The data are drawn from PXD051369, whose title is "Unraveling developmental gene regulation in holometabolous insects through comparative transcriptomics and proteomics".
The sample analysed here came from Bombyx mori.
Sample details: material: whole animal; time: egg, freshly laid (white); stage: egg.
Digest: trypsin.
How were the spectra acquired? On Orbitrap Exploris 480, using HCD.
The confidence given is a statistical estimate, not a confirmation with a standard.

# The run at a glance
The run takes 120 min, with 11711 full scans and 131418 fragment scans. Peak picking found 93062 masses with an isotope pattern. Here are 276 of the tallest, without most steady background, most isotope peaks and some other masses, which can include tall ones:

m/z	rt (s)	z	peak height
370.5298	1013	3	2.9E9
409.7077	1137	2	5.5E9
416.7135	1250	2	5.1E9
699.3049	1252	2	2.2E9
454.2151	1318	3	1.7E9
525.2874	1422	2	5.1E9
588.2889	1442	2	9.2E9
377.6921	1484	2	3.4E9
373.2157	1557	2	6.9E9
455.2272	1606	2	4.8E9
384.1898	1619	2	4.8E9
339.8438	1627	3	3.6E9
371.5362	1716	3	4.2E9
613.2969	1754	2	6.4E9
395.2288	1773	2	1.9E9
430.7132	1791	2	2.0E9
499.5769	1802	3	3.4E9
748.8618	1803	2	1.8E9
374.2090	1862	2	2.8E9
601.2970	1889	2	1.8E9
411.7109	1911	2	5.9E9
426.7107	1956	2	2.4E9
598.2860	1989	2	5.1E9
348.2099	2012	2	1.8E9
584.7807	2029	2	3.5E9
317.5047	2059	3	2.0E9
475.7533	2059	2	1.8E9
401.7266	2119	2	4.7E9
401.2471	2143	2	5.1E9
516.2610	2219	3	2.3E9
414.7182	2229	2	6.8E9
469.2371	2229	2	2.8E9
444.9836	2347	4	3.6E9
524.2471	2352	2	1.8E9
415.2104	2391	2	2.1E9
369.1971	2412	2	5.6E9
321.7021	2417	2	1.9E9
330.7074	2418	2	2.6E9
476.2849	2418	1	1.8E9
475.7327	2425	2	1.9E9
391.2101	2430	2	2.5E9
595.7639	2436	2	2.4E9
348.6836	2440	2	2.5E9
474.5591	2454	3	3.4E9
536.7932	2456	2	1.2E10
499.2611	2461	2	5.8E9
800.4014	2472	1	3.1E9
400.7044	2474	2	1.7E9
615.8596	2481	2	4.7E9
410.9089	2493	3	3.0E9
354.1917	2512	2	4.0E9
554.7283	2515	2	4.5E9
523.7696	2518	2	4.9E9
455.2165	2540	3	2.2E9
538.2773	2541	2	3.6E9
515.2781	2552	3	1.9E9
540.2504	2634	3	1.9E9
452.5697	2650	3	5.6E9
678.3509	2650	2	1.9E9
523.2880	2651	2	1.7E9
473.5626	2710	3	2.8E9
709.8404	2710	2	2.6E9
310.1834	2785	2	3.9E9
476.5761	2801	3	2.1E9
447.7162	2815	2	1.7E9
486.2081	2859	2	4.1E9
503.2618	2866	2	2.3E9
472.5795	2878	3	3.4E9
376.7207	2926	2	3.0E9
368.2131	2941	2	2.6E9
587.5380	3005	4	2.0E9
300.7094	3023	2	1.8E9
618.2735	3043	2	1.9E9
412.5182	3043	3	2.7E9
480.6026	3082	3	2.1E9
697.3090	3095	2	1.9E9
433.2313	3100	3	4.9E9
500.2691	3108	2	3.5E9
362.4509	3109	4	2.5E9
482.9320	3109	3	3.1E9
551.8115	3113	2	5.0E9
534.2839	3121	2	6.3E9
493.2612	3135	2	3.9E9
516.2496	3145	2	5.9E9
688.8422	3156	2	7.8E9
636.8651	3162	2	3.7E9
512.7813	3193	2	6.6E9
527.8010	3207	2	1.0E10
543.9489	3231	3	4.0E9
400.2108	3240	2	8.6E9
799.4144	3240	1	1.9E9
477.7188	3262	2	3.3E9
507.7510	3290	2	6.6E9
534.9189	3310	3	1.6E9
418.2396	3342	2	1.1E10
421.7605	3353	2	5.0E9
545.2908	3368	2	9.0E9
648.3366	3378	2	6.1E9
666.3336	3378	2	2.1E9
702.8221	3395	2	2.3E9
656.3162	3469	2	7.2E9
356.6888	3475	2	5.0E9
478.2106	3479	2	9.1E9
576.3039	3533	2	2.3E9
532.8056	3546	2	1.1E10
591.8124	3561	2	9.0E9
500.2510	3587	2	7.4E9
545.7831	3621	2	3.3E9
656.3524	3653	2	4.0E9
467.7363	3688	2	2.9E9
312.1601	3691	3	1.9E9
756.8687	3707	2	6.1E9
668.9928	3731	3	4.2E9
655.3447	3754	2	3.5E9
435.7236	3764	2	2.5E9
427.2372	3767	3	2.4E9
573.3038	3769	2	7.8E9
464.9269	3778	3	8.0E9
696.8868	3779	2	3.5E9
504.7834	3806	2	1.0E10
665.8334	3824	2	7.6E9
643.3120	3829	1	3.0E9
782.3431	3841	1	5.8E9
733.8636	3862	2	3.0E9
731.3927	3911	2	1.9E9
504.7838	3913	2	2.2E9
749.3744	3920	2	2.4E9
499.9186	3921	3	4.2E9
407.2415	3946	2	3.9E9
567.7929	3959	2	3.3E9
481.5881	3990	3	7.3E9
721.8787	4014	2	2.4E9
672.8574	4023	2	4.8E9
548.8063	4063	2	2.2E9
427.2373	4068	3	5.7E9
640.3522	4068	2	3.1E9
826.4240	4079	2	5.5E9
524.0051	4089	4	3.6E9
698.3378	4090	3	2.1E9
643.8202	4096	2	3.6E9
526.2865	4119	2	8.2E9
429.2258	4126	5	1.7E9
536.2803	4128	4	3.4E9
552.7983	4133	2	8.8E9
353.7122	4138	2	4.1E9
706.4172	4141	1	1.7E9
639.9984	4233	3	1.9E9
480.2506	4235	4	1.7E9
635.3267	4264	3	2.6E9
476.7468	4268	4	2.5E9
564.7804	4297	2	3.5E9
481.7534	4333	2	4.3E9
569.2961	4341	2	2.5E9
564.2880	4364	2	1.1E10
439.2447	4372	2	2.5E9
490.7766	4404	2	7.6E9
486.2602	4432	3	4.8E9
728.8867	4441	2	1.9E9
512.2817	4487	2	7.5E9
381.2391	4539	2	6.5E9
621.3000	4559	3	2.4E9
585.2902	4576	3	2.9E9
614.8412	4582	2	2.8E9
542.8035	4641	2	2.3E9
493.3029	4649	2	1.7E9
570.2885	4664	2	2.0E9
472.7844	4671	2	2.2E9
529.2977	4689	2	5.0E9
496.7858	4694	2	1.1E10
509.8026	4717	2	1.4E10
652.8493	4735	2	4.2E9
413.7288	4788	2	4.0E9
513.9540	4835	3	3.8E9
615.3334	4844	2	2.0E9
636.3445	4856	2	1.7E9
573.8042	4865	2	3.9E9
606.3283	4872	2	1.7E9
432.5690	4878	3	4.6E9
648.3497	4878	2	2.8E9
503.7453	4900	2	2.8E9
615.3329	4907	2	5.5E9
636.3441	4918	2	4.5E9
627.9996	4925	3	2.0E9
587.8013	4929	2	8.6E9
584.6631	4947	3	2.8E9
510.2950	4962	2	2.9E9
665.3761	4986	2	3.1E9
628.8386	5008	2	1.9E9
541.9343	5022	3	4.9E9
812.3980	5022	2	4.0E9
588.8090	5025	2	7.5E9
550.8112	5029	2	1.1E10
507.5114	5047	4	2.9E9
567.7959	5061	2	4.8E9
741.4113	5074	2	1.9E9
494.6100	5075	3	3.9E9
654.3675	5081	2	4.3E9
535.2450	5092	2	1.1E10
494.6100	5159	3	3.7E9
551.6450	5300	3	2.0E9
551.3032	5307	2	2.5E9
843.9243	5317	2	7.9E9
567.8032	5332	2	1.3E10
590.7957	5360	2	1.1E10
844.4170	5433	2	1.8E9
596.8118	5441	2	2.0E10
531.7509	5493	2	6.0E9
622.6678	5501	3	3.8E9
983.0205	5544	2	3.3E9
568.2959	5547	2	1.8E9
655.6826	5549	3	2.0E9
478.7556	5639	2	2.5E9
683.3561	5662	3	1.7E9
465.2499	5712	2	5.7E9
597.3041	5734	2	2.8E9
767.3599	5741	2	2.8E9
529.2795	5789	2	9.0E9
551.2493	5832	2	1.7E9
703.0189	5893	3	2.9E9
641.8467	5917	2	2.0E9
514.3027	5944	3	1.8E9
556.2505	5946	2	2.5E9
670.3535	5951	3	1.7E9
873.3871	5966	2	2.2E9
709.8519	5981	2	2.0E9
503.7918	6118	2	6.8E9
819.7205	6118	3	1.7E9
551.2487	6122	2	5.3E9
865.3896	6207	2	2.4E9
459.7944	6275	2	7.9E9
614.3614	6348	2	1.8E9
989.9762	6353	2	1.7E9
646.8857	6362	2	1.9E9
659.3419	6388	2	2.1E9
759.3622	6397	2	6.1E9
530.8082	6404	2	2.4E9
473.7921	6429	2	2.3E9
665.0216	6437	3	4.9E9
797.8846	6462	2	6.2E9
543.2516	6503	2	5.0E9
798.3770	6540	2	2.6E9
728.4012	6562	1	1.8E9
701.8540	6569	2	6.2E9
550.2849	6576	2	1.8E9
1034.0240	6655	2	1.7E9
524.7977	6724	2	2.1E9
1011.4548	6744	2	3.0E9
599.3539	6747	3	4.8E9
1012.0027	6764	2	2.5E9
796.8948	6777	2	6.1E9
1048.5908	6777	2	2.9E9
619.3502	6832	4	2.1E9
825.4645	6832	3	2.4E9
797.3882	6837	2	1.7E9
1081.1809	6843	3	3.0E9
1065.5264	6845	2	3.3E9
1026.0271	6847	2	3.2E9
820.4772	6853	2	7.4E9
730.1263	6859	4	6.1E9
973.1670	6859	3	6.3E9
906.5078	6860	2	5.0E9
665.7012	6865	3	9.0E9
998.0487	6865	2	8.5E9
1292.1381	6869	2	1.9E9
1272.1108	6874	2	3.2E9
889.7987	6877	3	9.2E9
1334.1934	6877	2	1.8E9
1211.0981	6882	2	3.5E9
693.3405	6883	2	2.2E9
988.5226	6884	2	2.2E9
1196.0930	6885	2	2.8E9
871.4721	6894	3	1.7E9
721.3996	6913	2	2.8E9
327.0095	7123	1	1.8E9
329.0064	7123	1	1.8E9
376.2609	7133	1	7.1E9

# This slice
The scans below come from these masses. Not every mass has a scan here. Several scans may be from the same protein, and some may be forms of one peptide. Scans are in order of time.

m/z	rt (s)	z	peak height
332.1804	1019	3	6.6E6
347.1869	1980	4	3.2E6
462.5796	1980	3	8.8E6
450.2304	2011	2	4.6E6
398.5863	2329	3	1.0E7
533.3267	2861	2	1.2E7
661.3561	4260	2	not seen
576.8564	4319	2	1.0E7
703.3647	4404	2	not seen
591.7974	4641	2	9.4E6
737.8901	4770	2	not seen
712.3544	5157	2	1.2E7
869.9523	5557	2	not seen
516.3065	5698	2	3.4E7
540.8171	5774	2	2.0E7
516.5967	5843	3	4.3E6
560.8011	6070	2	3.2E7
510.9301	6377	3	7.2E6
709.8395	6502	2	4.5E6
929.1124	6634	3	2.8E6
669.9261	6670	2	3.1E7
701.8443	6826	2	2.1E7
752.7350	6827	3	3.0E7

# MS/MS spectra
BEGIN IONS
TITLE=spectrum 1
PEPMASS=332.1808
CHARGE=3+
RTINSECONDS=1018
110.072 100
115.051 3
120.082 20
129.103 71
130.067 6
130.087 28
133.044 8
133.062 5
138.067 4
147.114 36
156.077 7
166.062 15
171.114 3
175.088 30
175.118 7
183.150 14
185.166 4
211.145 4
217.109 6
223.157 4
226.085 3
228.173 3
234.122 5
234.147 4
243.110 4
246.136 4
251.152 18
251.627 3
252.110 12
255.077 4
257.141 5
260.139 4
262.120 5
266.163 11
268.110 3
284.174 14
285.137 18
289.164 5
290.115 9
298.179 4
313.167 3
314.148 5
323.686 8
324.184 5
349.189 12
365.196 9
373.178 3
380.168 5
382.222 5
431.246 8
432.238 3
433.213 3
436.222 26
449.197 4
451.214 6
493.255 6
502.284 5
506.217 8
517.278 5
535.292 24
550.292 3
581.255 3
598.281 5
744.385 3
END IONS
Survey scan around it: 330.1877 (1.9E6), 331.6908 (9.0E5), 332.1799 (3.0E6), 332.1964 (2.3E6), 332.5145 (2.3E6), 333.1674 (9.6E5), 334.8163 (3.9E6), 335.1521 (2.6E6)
Assigned peaks: 147.114 -> y1, 284.174 -> y2, 431.246 -> y3, 502.284 -> y4, 744.385 -> y6, 251.152 -> b2, 365.196 -> b3, 493.255 -> b4, 129.103 -> y1-H2O, 130.087 -> y1-NH3, 266.163 -> y2-H2O, 223.157 -> a2, 314.148 -> NQA internal, 380.168 -> HNQ internal, 110.072 -> H immonium, 120.082 -> F immonium
ID: IHNQAFHK
P(correct): 99%

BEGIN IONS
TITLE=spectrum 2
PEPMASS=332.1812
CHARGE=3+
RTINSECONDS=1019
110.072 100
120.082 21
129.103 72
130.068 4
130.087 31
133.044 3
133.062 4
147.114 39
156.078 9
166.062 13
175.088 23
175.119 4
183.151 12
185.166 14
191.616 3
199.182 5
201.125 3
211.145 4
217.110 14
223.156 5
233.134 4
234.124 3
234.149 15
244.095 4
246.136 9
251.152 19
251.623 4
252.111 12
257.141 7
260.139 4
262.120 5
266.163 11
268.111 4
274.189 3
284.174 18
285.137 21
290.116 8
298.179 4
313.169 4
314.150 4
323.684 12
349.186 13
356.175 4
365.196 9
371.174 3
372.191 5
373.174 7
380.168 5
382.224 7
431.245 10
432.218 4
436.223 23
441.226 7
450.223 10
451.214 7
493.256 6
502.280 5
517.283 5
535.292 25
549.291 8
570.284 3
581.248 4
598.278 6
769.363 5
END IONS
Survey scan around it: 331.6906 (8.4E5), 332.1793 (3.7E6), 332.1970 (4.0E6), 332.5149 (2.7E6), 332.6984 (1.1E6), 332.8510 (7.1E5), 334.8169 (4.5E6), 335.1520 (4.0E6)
Same precursor as scan 1 and at about the same time. Shared peaks include that scan's b2, b3, b4, y1, y2, y3 and y4.
Assigned peaks: 147.114 -> y1, 284.174 -> y2, 431.245 -> y3, 502.280 -> y4, 441.226 -> y7^2+, 251.152 -> b2, 365.196 -> b3, 493.256 -> b4, 129.103 -> y1-H2O, 130.087 -> y1-NH3, 266.163 -> y2-H2O, 223.156 -> a2, 314.150 -> NQA internal, 356.175 -> AFH internal, 380.168 -> HNQ internal, 110.072 -> H immonium, 120.082 -> F immonium
ID: IHNQAFHK
P(correct): 99%

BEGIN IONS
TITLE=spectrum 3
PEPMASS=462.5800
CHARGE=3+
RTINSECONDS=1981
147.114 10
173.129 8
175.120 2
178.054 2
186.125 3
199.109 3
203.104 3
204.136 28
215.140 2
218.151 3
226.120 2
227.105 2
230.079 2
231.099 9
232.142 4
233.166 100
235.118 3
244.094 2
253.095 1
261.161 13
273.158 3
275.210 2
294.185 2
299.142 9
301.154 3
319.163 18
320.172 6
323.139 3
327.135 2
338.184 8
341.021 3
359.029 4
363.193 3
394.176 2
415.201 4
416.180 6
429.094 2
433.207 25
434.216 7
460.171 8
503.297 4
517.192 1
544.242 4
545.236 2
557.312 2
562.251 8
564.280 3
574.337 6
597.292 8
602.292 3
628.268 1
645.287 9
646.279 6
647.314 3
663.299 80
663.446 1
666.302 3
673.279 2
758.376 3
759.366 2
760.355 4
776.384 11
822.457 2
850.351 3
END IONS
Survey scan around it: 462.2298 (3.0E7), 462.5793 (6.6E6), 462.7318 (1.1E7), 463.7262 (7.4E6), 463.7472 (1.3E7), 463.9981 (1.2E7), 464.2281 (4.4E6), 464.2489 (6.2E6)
Assigned peaks: 147.114 -> y1, 275.210 -> y2, 503.297 -> y4, 574.337 -> y5, 822.457 -> y7, 338.184 -> b3, 564.280 -> b5, 557.312 -> y5-NH3, 320.172 -> b3-H2O, 647.314 -> b6-H2O, 173.129 -> a2
ID: SLHPETFANNKK
P(correct): 99%

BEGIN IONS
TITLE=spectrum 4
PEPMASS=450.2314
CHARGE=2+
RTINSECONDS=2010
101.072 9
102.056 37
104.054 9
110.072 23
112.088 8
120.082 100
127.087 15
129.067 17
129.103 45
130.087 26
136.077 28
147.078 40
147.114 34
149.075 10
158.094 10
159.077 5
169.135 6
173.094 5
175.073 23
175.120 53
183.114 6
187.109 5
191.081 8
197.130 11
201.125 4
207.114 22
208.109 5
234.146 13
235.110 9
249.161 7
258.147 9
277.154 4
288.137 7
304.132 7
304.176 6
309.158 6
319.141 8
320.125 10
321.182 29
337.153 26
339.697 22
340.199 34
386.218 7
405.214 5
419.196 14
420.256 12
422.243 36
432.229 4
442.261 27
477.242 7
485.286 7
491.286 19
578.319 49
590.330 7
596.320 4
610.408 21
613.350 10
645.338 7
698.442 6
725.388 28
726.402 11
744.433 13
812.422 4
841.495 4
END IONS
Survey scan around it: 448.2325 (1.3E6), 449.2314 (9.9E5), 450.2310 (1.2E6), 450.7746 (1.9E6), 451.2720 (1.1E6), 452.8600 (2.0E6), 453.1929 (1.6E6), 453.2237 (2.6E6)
Assigned peaks: 147.114 -> y1, 234.146 -> y2, 321.182 -> y3, 491.286 -> y5, 578.319 -> y6, 725.388 -> y7, 812.422 -> y8, 175.073 -> b2, 129.103 -> y1-H2O, 130.087 -> y1-NH3, 304.132 -> b3-H2O, 147.078 -> a2, 258.147 -> SAV internal, 405.214 -> FSAV internal, 120.082 -> F immonium
ID: SSFSAVSSK
P(correct): 99%

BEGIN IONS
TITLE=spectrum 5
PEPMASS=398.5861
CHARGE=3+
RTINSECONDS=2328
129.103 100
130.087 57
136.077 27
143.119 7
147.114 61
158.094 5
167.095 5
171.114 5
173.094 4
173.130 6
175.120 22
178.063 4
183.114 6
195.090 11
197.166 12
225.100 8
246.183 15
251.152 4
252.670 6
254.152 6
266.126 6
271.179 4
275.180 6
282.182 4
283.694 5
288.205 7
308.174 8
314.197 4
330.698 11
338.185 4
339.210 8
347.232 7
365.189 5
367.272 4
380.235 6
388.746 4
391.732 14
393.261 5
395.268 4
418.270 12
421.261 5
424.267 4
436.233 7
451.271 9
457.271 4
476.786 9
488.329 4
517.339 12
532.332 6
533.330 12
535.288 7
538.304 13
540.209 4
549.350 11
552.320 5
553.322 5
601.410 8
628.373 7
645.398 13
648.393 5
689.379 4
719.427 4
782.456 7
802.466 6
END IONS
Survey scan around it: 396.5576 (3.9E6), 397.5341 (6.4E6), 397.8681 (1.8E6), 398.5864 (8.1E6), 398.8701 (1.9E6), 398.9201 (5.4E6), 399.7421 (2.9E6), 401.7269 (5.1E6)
Assigned peaks: 147.114 -> y1, 246.183 -> y2, 347.232 -> y3, 418.270 -> y4, 517.339 -> y5, 645.398 -> y6, 782.456 -> y7, 391.732 -> y7^2+, 476.786 -> y9^2+, 533.330 -> y10^2+, 549.350 -> b5, 275.180 -> b5^2+, 339.210 -> b6^2+, 388.746 -> b7^2+, 424.267 -> b8^2+, 129.103 -> y1-H2O, 130.087 -> y1-NH3, 628.373 -> y6-NH3, 314.197 -> y6-H2O^2+, 282.182 -> b3-NH3, 395.268 -> b4-NH3, 532.332 -> b5-NH3, 330.698 -> b6-NH3^2+, 380.235 -> b7-NH3^2+, 143.119 -> LG-CO internal, 171.114 -> LG internal, 173.094 -> AT internal, 251.152 -> LH internal, 266.126 -> HQ internal, 308.174 -> GLH internal, 421.261 -> LGLH internal, 436.233 -> GLHQ internal
ID: KLGLHQVATVK
P(correct): 99%

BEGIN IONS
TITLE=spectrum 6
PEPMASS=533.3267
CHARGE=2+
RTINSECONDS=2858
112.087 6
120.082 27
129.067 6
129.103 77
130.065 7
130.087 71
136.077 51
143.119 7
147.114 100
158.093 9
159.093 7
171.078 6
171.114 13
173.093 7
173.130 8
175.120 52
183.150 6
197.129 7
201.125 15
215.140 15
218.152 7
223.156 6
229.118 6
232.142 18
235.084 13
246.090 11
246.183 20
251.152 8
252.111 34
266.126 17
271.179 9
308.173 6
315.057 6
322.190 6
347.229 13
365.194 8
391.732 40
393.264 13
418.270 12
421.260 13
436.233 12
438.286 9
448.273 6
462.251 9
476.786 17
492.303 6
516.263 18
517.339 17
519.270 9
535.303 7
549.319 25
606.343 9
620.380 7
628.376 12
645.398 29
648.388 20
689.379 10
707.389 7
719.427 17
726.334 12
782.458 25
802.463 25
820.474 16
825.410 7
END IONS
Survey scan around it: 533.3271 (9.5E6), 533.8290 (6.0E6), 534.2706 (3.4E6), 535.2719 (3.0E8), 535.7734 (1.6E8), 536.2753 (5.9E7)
Against scan 5, the neutral mass is about 128.10 Da lighter. The peaks in common include scan 5's y2, y3, y4, y5, y6, y7, y7^2+ and y9^2+. Shifted by that mass: that scan's b5 to 421.260 (b4 here).
Assigned peaks: 147.114 -> y1, 246.183 -> y2, 347.229 -> y3, 418.270 -> y4, 517.339 -> y5, 645.398 -> y6, 782.458 -> y7, 391.732 -> y7^2+, 448.273 -> y8^2+, 476.786 -> y9^2+, 171.114 -> b2, 421.260 -> b4, 549.319 -> b5, 648.388 -> b6, 719.427 -> b7, 820.474 -> b8, 129.103 -> y1-H2O, 130.087 -> y1-NH3, 628.376 -> y6-NH3, 802.463 -> b8-H2O, 143.119 -> a2, 393.264 -> a4, 173.093 -> AT internal, 173.130 -> TV-CO internal, 201.125 -> TV internal, 223.156 -> LH-CO internal, 251.152 -> LH internal, 266.126 -> HQ internal, 308.173 -> GLH internal, 365.194 -> HQV internal, 436.233 -> GLHQ internal
ID: LGLHQVATVK
P(correct): 99%

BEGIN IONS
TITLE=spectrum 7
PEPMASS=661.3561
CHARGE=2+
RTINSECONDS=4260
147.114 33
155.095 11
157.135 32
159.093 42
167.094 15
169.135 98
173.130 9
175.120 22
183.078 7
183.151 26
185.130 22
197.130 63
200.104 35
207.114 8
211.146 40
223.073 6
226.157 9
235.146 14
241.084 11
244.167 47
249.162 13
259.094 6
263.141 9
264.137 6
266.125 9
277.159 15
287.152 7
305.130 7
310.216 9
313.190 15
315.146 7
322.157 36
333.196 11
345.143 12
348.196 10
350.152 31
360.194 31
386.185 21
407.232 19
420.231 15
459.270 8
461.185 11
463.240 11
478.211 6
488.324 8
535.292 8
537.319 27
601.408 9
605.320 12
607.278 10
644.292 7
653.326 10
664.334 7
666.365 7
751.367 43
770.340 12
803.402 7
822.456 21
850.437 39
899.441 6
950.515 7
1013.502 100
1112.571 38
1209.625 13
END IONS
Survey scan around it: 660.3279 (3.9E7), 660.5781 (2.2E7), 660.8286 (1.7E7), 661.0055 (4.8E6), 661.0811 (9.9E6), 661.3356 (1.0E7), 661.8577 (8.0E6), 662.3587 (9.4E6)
Assigned peaks: none
ID: no confident match

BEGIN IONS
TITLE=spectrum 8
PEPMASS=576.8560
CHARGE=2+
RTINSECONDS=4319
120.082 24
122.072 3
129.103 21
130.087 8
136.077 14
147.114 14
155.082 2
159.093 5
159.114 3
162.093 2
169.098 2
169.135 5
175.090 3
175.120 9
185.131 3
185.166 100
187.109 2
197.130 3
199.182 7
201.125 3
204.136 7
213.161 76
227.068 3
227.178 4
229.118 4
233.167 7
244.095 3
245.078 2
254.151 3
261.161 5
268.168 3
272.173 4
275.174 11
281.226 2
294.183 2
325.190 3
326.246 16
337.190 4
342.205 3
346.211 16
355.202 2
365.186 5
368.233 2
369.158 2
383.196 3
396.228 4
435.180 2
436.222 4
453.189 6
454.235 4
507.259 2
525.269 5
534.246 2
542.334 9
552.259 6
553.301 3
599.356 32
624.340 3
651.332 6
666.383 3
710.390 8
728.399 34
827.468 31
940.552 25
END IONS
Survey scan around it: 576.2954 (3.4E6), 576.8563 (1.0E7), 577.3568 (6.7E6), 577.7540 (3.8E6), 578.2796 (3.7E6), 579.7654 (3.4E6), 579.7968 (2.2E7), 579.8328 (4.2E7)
Assigned peaks: 147.114 -> y1, 204.136 -> y2, 275.174 -> y3, 346.211 -> y4, 542.334 -> y6, 599.356 -> y7, 728.399 -> y8, 827.468 -> y9, 940.552 -> y10, 213.161 -> b2, 326.246 -> b3, 129.103 -> y1-H2O, 130.087 -> y1-NH3, 187.109 -> y2-NH3, 710.390 -> y8-H2O, 185.166 -> a2, 155.082 -> GP internal, 169.135 -> PV-CO internal, 197.130 -> PV internal, 199.182 -> II-CO internal, 201.125 -> VE-CO internal, 227.178 -> II internal, 229.118 -> VE internal, 254.151 -> GPV internal, 268.168 -> PVA internal, 325.190 -> GPVA internal, 342.205 -> IVE internal, 383.196 -> VEGP internal, 396.228 -> PVAAG internal
ID: VIIVEGPVAAGK
P(correct): 99%

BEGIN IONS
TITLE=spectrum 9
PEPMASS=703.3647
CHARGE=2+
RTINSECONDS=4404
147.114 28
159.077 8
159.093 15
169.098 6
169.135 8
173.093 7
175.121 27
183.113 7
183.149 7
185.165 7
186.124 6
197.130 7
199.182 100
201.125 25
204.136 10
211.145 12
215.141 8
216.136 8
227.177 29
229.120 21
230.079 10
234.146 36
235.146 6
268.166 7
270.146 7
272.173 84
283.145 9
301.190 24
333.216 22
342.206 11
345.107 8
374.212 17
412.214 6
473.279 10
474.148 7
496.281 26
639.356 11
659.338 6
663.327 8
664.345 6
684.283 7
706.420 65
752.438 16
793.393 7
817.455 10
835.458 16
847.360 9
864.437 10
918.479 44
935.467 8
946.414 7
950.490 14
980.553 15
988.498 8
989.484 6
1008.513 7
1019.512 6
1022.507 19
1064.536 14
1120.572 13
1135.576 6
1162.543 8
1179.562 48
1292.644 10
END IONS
Assigned peaks: 147.114 -> y1, 234.146 -> y2, 333.216 -> y3, 496.281 -> y4, 706.420 -> y6, 835.458 -> y7, 950.490 -> y8, 1064.536 -> y9, 1179.562 -> y10, 1292.644 -> y11, 227.177 -> b2, 342.206 -> b3, 216.136 -> y2-H2O, 817.455 -> y7-H2O, 1162.543 -> y10-NH3, 199.182 -> a2, 183.149 -> PL-CO internal, 201.125 -> LD-CO internal, 211.145 -> PL internal, 229.120 -> LD internal, 230.079 -> DN internal, 345.107 -> DND internal, 374.212 -> PLY internal, 473.279 -> PLYV internal, 474.148 -> DNDE internal
ID: ILDNDEPLYVSK
P(correct): 90%

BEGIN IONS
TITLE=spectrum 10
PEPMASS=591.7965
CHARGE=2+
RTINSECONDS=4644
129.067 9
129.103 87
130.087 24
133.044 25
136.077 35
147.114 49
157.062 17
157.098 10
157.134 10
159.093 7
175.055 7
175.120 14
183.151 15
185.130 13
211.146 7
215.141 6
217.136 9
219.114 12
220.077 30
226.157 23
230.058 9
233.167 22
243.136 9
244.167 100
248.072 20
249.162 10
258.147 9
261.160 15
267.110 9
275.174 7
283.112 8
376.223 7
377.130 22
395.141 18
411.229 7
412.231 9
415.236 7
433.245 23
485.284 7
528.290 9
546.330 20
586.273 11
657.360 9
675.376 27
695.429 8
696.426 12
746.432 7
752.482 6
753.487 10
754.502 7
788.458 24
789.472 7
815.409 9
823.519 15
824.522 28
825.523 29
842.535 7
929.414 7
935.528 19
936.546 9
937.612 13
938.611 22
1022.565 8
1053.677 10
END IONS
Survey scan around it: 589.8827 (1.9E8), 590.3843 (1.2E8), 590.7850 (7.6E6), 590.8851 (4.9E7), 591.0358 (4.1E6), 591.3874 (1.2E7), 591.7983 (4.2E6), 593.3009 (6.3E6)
Assigned peaks: 147.114 -> y1, 275.174 -> y2, 376.223 -> y3, 433.245 -> y4, 546.330 -> y5, 675.376 -> y6, 788.458 -> y7, 935.528 -> y8, 1022.565 -> y9, 248.072 -> b2, 395.141 -> b3, 129.103 -> y1-H2O, 130.087 -> y1-NH3, 258.147 -> y2-NH3, 415.236 -> y4-H2O, 657.360 -> y6-H2O, 377.130 -> b3-H2O, 133.044 -> a1, 220.077 -> a2
ID: C(cam)SFLEIGTQK
P(correct): 99%

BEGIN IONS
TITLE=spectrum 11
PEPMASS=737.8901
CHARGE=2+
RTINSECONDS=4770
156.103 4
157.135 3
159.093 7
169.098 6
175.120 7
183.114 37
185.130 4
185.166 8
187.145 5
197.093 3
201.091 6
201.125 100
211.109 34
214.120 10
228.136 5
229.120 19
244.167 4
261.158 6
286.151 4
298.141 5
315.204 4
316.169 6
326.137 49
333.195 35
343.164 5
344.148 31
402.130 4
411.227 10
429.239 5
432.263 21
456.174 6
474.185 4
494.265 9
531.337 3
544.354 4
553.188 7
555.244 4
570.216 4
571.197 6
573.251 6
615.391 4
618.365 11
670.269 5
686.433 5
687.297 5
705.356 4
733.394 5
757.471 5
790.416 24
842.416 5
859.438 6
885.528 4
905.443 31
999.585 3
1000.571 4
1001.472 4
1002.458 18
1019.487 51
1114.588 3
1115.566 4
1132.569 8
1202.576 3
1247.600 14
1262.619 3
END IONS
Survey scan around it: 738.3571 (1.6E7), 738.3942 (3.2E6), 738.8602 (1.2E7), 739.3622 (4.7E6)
Assigned peaks: 261.158 -> y2, 544.354 -> y5, 615.391 -> y6, 686.433 -> y7, 757.471 -> y8, 885.528 -> y10, 999.585 -> y11, 1114.588 -> y12, 214.120 -> b2, 197.093 -> b2-NH3, 333.195 -> a3
ID: VNFDNGAAAAGLINK
P(correct): 90%

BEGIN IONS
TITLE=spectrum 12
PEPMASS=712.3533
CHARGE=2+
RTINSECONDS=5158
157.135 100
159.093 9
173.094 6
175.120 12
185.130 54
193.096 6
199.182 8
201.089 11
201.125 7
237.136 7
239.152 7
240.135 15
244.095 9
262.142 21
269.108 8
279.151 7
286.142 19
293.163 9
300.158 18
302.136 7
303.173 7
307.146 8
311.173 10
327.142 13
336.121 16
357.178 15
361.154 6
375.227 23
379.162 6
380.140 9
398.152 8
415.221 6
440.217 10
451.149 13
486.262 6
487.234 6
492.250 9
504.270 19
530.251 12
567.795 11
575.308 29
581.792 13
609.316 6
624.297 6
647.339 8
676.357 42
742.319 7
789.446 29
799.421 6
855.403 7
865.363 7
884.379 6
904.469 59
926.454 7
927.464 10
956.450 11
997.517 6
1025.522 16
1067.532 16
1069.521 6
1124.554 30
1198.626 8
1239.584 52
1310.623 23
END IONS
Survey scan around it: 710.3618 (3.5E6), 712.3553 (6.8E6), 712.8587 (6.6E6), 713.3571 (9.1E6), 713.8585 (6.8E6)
Assigned peaks: 262.142 -> y2, 375.227 -> y3, 504.270 -> y4, 575.308 -> y5, 676.357 -> y6, 789.446 -> y7, 904.469 -> y8, 1067.532 -> y9, 1124.554 -> y10, 1239.584 -> y11, 1310.623 -> y12, 185.130 -> b2, 300.158 -> b3, 357.178 -> b4, 486.262 -> y4-H2O, 157.135 -> a2, 173.094 -> TA internal, 201.089 -> AE internal, 244.095 -> ADG internal, 302.136 -> TAE internal, 336.121 -> DGY internal, 415.221 -> LTAE internal, 451.149 -> DGYD internal
ID: LADGYDLTAELDK
P(correct): 99%

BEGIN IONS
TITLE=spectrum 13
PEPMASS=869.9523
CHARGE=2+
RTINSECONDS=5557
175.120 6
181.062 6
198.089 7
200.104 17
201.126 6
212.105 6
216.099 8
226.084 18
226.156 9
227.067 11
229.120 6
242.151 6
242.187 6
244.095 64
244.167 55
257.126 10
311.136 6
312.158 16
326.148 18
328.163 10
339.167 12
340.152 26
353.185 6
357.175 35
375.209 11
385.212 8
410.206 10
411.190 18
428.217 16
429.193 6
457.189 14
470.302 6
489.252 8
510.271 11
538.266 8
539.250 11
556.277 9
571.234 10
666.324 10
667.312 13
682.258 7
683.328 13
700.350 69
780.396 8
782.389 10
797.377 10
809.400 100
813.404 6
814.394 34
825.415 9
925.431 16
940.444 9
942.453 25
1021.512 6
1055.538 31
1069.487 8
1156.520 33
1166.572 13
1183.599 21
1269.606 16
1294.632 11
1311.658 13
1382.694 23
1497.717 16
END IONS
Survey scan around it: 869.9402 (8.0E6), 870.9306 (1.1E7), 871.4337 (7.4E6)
Assigned peaks: 175.120 -> y1, 510.271 -> y4, 825.415 -> y7, 940.444 -> y8, 1069.487 -> y9, 1156.520 -> y10, 1269.606 -> y11, 1382.694 -> y12, 1497.717 -> y13, 813.404 -> y14^2+, 242.187 -> b2, 470.302 -> b4, 683.328 -> y12-NH3^2+
ID: IKDLLSEDSLDSFTR
P(correct): 99%

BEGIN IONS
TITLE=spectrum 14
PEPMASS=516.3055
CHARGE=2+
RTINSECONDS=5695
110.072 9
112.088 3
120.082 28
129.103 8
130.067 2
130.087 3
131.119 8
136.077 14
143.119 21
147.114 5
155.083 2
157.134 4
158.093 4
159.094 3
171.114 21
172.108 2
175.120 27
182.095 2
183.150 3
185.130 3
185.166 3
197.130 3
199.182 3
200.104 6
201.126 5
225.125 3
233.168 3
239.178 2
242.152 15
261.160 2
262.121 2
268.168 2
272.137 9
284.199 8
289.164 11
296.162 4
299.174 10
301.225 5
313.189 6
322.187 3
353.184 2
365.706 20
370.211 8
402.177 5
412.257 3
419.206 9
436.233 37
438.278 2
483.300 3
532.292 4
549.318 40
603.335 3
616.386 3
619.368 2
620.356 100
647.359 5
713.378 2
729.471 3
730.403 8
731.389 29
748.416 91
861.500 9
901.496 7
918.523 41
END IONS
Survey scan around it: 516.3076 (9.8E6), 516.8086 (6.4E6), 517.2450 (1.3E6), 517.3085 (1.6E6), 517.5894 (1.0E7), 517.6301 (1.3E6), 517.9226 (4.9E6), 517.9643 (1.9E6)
Assigned peaks: 175.120 -> y1, 289.164 -> y2, 436.233 -> y3, 549.318 -> y4, 620.356 -> y5, 748.416 -> y6, 861.500 -> y7, 918.523 -> y8, 171.114 -> b2, 284.199 -> b3, 412.257 -> b4, 483.300 -> b5, 158.093 -> y1-NH3, 272.137 -> y2-NH3, 419.206 -> y3-NH3, 532.292 -> y4-NH3, 603.335 -> y5-NH3, 731.389 -> y6-NH3, 901.496 -> y8-NH3, 143.119 -> a2, 157.134 -> AI-CO internal, 172.108 -> QA-CO internal, 185.130 -> AI internal, 200.104 -> QA internal, 233.168 -> IF-CO internal, 242.152 -> IQ internal, 261.160 -> IF internal, 262.121 -> FN internal, 299.174 -> GIQ internal, 313.189 -> IQA internal, 370.211 -> GIQA internal, 112.088 -> R-NH3 immonium, 120.082 -> F immonium
ID: LGIQAIFNR
P(correct): 99%

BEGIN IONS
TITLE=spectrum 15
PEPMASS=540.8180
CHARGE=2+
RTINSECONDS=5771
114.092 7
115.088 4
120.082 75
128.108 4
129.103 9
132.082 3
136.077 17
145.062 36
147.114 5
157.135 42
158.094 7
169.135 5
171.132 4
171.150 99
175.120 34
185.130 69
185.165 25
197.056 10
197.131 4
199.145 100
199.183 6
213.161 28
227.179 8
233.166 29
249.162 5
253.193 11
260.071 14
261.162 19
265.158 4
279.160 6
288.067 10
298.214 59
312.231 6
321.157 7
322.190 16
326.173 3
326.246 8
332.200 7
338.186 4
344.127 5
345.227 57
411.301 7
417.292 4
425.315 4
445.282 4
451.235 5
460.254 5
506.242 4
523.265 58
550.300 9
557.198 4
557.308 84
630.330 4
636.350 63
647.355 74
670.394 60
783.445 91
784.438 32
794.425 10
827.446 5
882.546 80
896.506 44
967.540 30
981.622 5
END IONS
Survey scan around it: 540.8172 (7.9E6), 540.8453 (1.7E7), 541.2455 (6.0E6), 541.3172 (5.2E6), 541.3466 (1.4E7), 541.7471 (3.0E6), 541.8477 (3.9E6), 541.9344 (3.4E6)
Assigned peaks: 175.120 -> y1, 338.186 -> y2, 523.265 -> y4, 636.350 -> y5, 896.506 -> y7, 967.540 -> y8, 185.130 -> b2, 298.214 -> b3, 445.282 -> b4, 158.094 -> y1-NH3, 321.157 -> y2-NH3, 506.242 -> y4-NH3, 157.135 -> a2, 417.292 -> a4, 332.200 -> ALF internal, 120.082 -> F immonium, 136.077 -> Y immonium
ID: IALFIGQYR
P(correct): 99%
Likely interfering peptide: VVVILPDGIR (2+), giving 199.145 -> b2, 345.227 -> y3, 411.301 -> b4, 460.254 -> y4, 557.308 -> y5, 670.394 -> y6, 882.546 -> y8

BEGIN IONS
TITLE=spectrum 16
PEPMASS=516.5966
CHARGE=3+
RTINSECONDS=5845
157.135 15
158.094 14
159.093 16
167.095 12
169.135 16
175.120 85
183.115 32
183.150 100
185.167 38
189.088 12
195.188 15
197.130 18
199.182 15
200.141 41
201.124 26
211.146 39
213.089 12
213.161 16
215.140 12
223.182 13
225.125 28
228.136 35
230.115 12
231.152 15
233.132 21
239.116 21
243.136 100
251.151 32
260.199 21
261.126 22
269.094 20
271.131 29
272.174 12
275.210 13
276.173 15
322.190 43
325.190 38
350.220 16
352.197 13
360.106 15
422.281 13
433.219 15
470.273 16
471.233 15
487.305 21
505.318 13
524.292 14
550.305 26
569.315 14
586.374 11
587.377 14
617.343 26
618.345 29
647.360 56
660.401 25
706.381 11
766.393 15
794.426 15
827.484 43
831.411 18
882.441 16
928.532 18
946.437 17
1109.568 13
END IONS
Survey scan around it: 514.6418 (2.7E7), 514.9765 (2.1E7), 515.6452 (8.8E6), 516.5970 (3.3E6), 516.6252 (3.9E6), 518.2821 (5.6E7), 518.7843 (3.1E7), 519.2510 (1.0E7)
Assigned peaks: 275.210 -> y2, 422.281 -> y3, 569.315 -> y4, 831.411 -> y6, 946.437 -> y7, 261.126 -> b2, 505.318 -> y4-CH4SO, 882.441 -> y7-CH4SO, 1109.568 -> y9-CH4SO, 471.233 -> b4-NH3, 233.132 -> a2
ID: YPINLDDFM(ox)FKK at M+1
P(correct): 80%

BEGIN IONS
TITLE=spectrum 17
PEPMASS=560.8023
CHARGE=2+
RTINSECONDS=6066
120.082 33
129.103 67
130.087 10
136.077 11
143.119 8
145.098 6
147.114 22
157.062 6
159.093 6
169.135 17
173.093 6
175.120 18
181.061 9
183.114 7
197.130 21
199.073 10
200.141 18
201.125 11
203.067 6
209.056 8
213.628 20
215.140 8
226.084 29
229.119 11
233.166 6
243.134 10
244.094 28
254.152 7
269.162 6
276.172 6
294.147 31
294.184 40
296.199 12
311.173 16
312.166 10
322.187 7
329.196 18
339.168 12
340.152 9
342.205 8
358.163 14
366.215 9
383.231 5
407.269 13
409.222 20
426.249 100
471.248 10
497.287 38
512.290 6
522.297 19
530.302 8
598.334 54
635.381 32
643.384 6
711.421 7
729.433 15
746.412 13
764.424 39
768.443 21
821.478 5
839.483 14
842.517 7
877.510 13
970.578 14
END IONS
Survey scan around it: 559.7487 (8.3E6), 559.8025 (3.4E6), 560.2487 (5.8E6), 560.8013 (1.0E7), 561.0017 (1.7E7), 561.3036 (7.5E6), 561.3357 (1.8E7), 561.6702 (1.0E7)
Assigned peaks: 147.114 -> y1, 294.184 -> y2, 407.269 -> y3, 522.297 -> y4, 635.381 -> y5, 764.424 -> y6, 877.510 -> y7, 244.094 -> b2, 129.103 -> y1-H2O, 130.087 -> y1-NH3, 276.172 -> y2-H2O, 746.412 -> y6-H2O, 226.084 -> b2-H2O, 339.168 -> b3-H2O, 340.152 -> b3-NH3, 342.205 -> LDI internal, 358.163 -> ELD internal, 471.248 -> IELD internal, 120.082 -> F immonium
ID: ENIELDIFK
P(correct): 99%
Likely interfering peptide: AKPVVSFIAGLTAPPGR (3+), giving 175.120 -> y1, 200.141 -> b2, 329.196 -> y3, 426.249 -> y4, 497.287 -> y5, 598.334 -> y6, 711.421 -> y7, 729.433 -> b7, 768.443 -> y8, 839.483 -> y9, 842.517 -> b8, 970.578 -> b10

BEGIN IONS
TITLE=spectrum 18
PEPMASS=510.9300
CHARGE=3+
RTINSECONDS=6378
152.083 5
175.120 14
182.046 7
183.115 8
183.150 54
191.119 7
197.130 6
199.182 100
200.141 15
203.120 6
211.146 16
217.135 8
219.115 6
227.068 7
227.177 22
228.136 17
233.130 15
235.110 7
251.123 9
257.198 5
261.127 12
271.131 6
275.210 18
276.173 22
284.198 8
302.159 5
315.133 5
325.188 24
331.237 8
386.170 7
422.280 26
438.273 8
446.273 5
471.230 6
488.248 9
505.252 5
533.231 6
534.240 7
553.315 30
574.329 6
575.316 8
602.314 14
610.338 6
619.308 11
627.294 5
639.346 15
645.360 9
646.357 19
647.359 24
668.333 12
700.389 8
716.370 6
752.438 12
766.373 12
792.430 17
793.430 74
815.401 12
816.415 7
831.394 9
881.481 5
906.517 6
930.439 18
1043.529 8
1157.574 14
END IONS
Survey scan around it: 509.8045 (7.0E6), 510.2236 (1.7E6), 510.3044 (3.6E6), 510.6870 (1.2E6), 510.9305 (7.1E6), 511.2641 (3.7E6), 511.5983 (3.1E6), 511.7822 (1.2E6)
Assigned peaks: 275.210 -> y2, 422.280 -> y3, 553.315 -> y4, 700.389 -> y5, 815.401 -> y6, 930.439 -> y7, 1043.529 -> y8, 1157.574 -> y9, 261.127 -> b2, 488.248 -> b4, 716.370 -> b6, 831.394 -> b7, 257.198 -> y2-H2O, 471.230 -> b4-NH3, 233.130 -> a2, 505.252 -> parent-NH3^3+, 325.188 -> PIN internal, 438.273 -> PINL internal, 668.333 -> PINLDD internal
ID: YPINLDDFMFKK
P(correct): 99%
Likely interfering peptide: LIFAENAIK (2+), giving 227.177 -> b2, 331.237 -> y3, 574.329 -> b5, 645.360 -> y6, 792.430 -> y7

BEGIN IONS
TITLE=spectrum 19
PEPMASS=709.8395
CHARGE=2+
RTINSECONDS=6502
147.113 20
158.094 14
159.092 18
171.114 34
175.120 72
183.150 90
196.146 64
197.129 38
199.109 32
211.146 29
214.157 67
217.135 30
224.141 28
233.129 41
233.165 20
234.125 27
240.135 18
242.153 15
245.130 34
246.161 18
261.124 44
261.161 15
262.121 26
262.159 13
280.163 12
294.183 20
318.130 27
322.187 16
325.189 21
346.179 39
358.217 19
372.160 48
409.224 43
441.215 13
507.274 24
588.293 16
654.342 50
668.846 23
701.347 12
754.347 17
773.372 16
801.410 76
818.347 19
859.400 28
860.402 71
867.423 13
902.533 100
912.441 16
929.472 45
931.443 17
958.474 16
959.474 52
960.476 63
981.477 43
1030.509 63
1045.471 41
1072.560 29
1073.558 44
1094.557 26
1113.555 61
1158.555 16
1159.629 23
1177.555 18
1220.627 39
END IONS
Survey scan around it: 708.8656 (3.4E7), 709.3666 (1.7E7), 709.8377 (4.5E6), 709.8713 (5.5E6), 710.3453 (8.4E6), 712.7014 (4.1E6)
Compared with scan 18, the neutral mass is about 112.10 Da lighter. The peaks in common include that scan's b2. Shifted by that mass: scan 18's y4 to 441.215 (y3 here), y5 to 588.293 (y4 here), y7 to 818.347 (y6 here), y9 to 1045.471 (y8 here).
Assigned peaks: 147.113 -> y1, 294.183 -> y2, 441.215 -> y3, 588.293 -> y4, 818.347 -> y6, 1045.471 -> y8, 1158.555 -> y9, 261.124 -> b2, 754.347 -> y6-CH4SO, 867.423 -> y7-CH4SO, 981.477 -> y8-CH4SO, 1094.557 -> y9-CH4SO, 233.129 -> a2
ID: YPINLDDFM(ox)FK
P(correct): 90%
Likely interfering peptide: QIM(ox)TQFFNFAR (2+), giving 175.120 -> y1, 242.153 -> b2, 654.342 -> y5, 801.410 -> y6, 929.472 -> y7, 1030.509 -> y8, 1177.555 -> y9

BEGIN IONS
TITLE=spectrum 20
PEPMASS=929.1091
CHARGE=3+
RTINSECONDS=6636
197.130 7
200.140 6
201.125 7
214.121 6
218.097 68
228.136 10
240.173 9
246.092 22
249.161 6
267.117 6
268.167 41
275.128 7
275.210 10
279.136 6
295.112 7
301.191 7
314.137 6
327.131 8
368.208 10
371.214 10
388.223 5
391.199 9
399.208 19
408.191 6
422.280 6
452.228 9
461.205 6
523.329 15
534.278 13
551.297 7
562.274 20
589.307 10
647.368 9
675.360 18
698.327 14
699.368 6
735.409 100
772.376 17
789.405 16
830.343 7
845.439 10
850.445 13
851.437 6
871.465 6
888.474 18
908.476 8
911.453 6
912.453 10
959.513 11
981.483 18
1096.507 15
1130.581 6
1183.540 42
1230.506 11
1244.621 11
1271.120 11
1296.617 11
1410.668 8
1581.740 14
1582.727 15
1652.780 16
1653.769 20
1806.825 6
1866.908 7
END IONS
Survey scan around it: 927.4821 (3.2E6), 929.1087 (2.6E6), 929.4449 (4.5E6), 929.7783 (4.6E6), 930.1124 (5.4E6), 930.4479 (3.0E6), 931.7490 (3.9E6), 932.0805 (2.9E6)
Assigned peaks: 275.210 -> y2, 422.280 -> y3, 523.329 -> y4, 735.409 -> y6, 368.208 -> y6^2+, 850.445 -> y7, 981.483 -> y8, 1096.507 -> y9, 1183.540 -> y10, 1296.617 -> y11, 1410.668 -> y12, 1581.740 -> y14, 1652.780 -> y15, 246.092 -> b2, 218.097 -> a2, 200.140 -> LN-CO internal, 201.125 -> LS internal, 214.121 -> NV internal, 228.136 -> LN internal, 267.117 -> MY-CO internal, 268.167 -> PGL internal, 295.112 -> MY internal, 314.137 -> PDT internal, 391.199 -> YLN internal, 399.208 -> MPGL internal, 461.205 -> PDTF internal, 562.274 -> PGLMY internal, 589.307 -> PDTFK internal, 675.360 -> PGLMYL internal
ID: NMPGLMYLNVAGNNLSDMDPDTFKK
P(correct): 99%

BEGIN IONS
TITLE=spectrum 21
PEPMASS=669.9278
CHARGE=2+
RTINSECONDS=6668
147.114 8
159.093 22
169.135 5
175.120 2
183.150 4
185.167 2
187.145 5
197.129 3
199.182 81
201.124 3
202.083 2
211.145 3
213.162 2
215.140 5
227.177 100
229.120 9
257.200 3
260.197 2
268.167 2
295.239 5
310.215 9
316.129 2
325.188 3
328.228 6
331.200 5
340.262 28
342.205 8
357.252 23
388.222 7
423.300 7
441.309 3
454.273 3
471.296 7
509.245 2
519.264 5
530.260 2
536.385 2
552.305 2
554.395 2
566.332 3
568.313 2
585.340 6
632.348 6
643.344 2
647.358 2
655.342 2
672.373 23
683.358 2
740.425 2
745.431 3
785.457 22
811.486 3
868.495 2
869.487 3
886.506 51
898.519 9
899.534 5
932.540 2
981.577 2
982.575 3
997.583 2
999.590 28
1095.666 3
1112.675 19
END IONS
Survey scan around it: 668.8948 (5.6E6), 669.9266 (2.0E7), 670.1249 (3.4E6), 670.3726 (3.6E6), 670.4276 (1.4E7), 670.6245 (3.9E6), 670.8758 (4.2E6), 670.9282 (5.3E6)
Assigned peaks: 147.114 -> y1, 260.197 -> y2, 357.252 -> y3, 471.296 -> y4, 585.340 -> y5, 672.373 -> y6, 785.457 -> y7, 886.506 -> y8, 999.590 -> y9, 1112.675 -> y10, 227.177 -> b2, 340.262 -> b3, 554.395 -> b5, 454.273 -> y4-NH3, 568.313 -> y5-NH3, 655.342 -> y6-NH3, 868.495 -> y8-H2O, 869.487 -> y8-NH3, 981.577 -> y9-H2O, 536.385 -> b5-H2O, 199.182 -> a2, 183.150 -> PL-CO internal, 187.145 -> LT-CO internal, 197.129 -> LT-H2O internal, 201.124 -> LS internal, 202.083 -> SN internal, 211.145 -> PL internal, 215.140 -> LT internal, 310.215 -> LLT-H2O internal, 316.129 -> SNN internal, 325.188 -> NPL internal, 328.228 -> LLT internal, 441.309 -> LLLT internal
ID: LLLLTLSNNPLK
P(correct): 99%
Likely interfering peptide: KKPVALLMHGLLGSADDWLLMGPSK (4+), giving 257.200 -> b2, 331.200 -> y3, 388.222 -> y4, 519.264 -> y5, 632.348 -> y6, 745.431 -> y7

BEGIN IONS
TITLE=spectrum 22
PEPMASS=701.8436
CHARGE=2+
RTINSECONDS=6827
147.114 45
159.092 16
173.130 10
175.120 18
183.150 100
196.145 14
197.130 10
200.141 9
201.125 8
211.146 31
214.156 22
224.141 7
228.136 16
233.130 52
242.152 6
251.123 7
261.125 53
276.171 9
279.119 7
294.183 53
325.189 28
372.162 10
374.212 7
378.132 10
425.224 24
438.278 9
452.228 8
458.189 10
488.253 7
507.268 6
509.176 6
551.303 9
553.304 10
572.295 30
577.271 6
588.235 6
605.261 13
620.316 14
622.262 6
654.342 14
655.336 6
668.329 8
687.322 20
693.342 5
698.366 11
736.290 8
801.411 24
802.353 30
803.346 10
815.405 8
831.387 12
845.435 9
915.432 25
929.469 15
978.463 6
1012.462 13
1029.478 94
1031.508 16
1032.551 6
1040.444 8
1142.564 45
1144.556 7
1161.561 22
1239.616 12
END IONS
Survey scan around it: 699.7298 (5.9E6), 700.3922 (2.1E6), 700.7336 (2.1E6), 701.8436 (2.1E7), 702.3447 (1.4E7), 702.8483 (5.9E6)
Relative to scan 19, the neutral mass is about 15.99 Da lighter. Shared peaks include that scan's b2, y1 and y2. Moved by the same mass: that scan's y3 to 425.224, y4 to 572.295, y6 to 802.353, y8 to 1029.478, y9 to 1142.564.
Assigned peaks: 147.114 -> y1, 294.183 -> y2, 425.224 -> y3, 572.295 -> y4, 687.322 -> y5, 802.353 -> y6, 915.432 -> y7, 1029.478 -> y8, 1142.564 -> y9, 1239.616 -> y10, 620.316 -> y10^2+, 261.125 -> b2, 374.212 -> b3, 488.253 -> b4, 831.387 -> b7, 978.463 -> b8, 276.171 -> y2-H2O, 233.130 -> a2, 183.150 -> PI-CO internal, 200.141 -> IN-CO internal, 211.146 -> PI internal, 228.136 -> IN internal, 251.123 -> FM-CO internal, 279.119 -> FM internal, 325.189 -> PIN internal, 378.132 -> DDF internal, 458.189 -> NLDD internal, 509.176 -> DDFM internal, 553.304 -> PINLD internal, 668.329 -> PINLDD internal
ID: YPINLDDFMFK
P(correct): 99%

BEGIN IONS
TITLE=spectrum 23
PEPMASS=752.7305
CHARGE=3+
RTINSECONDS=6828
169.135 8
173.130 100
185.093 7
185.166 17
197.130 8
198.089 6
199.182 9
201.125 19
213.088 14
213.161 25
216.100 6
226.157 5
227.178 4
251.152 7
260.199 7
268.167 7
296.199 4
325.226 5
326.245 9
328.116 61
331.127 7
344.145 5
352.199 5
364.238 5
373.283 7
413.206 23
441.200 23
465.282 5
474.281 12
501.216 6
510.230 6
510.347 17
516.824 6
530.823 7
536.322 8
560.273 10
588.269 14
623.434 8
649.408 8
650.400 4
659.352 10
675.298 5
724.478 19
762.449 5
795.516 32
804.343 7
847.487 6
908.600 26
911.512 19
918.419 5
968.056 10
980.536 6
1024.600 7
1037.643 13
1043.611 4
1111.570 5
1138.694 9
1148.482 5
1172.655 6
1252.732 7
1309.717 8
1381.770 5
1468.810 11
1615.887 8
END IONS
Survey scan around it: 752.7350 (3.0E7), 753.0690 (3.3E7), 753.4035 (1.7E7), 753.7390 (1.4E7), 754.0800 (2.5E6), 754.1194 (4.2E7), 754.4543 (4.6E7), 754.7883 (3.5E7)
Assigned peaks: 260.199 -> y2, 373.283 -> y3, 510.347 -> y4, 623.434 -> y5, 724.478 -> y6, 795.516 -> y7, 908.600 -> y8, 1037.643 -> y9, 1138.694 -> y10, 1252.732 -> y11, 1381.770 -> y12, 1468.810 -> y13, 1615.887 -> y14, 201.125 -> b2, 413.206 -> b4, 510.230 -> b5-H2O, 173.130 -> a2, 185.093 -> PD-CO internal, 198.089 -> NT-H2O internal, 199.182 -> LL-CO internal, 213.088 -> PD internal, 216.100 -> NT internal, 227.178 -> LL internal, 251.152 -> LH internal, 328.116 -> PDD internal, 331.127 -> SEN internal, 344.145 -> DDI internal, 352.199 -> TLH internal, 364.238 -> LHL internal, 441.200 -> LPDD internal, 588.269 -> PDDIF internal
ID: SLPDDIFSENTELATLHLLK
P(correct): 90%

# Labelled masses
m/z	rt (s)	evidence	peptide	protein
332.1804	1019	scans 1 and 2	IHNQAFHK	Uncharacterized protein (A0A8R2LV52)
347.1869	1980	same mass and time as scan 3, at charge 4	SLHPETFANNKK	Uncharacterized protein (A0A8R2LV52)
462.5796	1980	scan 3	SLHPETFANNKK	Uncharacterized protein (A0A8R2LV52)
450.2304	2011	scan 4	SSFSAVSSK	Serpin domain-containing protein (A0A8R2M131)
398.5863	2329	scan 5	KLGLHQVATVK	Uncharacterized protein (A0A8R2LV52)
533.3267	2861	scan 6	LGLHQVATVK	Uncharacterized protein (A0A8R2LV52)
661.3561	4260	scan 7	unlabelled	-
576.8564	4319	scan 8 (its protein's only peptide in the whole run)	VIIVEGPVAAGK	NADH dehydrogenase [ubiquinone] 1 alpha subcomplex subunit 10, mitochondrial (A0A8R2ALS2) (rests on one peptide)
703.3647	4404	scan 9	ILDNDEPLYVSK	Serpin domain-containing protein (A0A8R2M131)
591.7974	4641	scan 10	C(cam)SFLEIGTQK	Uncharacterized protein (A0A8R2LV52)
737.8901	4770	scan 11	VNFDNGAAAAGLINK	Serpin domain-containing protein (A0A8R2M131)
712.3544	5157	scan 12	LADGYDLTAELDK	Serpin domain-containing protein (A0A8R2M131)
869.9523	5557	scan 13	IKDLLSEDSLDSFTR	Serpin domain-containing protein (A0A8R2M131)
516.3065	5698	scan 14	LGIQAIFNR	Serpin domain-containing protein (A0A8R2M131)
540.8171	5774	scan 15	IALFIGQYR	Serpin domain-containing protein (A0A8R2M131)
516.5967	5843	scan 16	YPINLDDFM(ox)FKK at M+1 (uncertain)	Uncharacterized protein (A0A8R2LV52), if the peptide is right
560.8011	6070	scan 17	ENIELDIFK	Uncharacterized protein (A0A8R2LV52)
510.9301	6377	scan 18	YPINLDDFMFKK	Uncharacterized protein (A0A8R2LV52)
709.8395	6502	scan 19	YPINLDDFM(ox)FK	Uncharacterized protein (A0A8R2LV52)
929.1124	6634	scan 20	NMPGLMYLNVAGNNLSDMDPDTFKK	Uncharacterized protein (A0A8R2LV52)
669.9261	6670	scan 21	LLLLTLSNNPLK	Uncharacterized protein (A0A8R2LV52)
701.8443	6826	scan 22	YPINLDDFMFK	Uncharacterized protein (A0A8R2LV52)
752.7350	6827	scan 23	SLPDDIFSENTELATLHLLK	Uncharacterized protein (A0A8R2LV52)

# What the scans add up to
- Scans 1, 2, 3, 5, 6, 10, 17, 18, 19, 20, 21, 22 and 23: 11 peptides of Uncharacterized protein (A0A8R2LV52). These scans cover residues 76-85, 102-123, 155-178, 214-238, 254-273, 324-331 and 355-363 of its 855 residues. Scan 16 may belong here too.
- Scans 4, 9, 11, 12, 13, 14 and 15: 7 peptides of Serpin domain-containing protein (692573, A0A8R2M131). These scans cover residues 89-97, 140-154, 164-178, 266-278, 306-314, 322-333 and 386-394 of its 397 residues.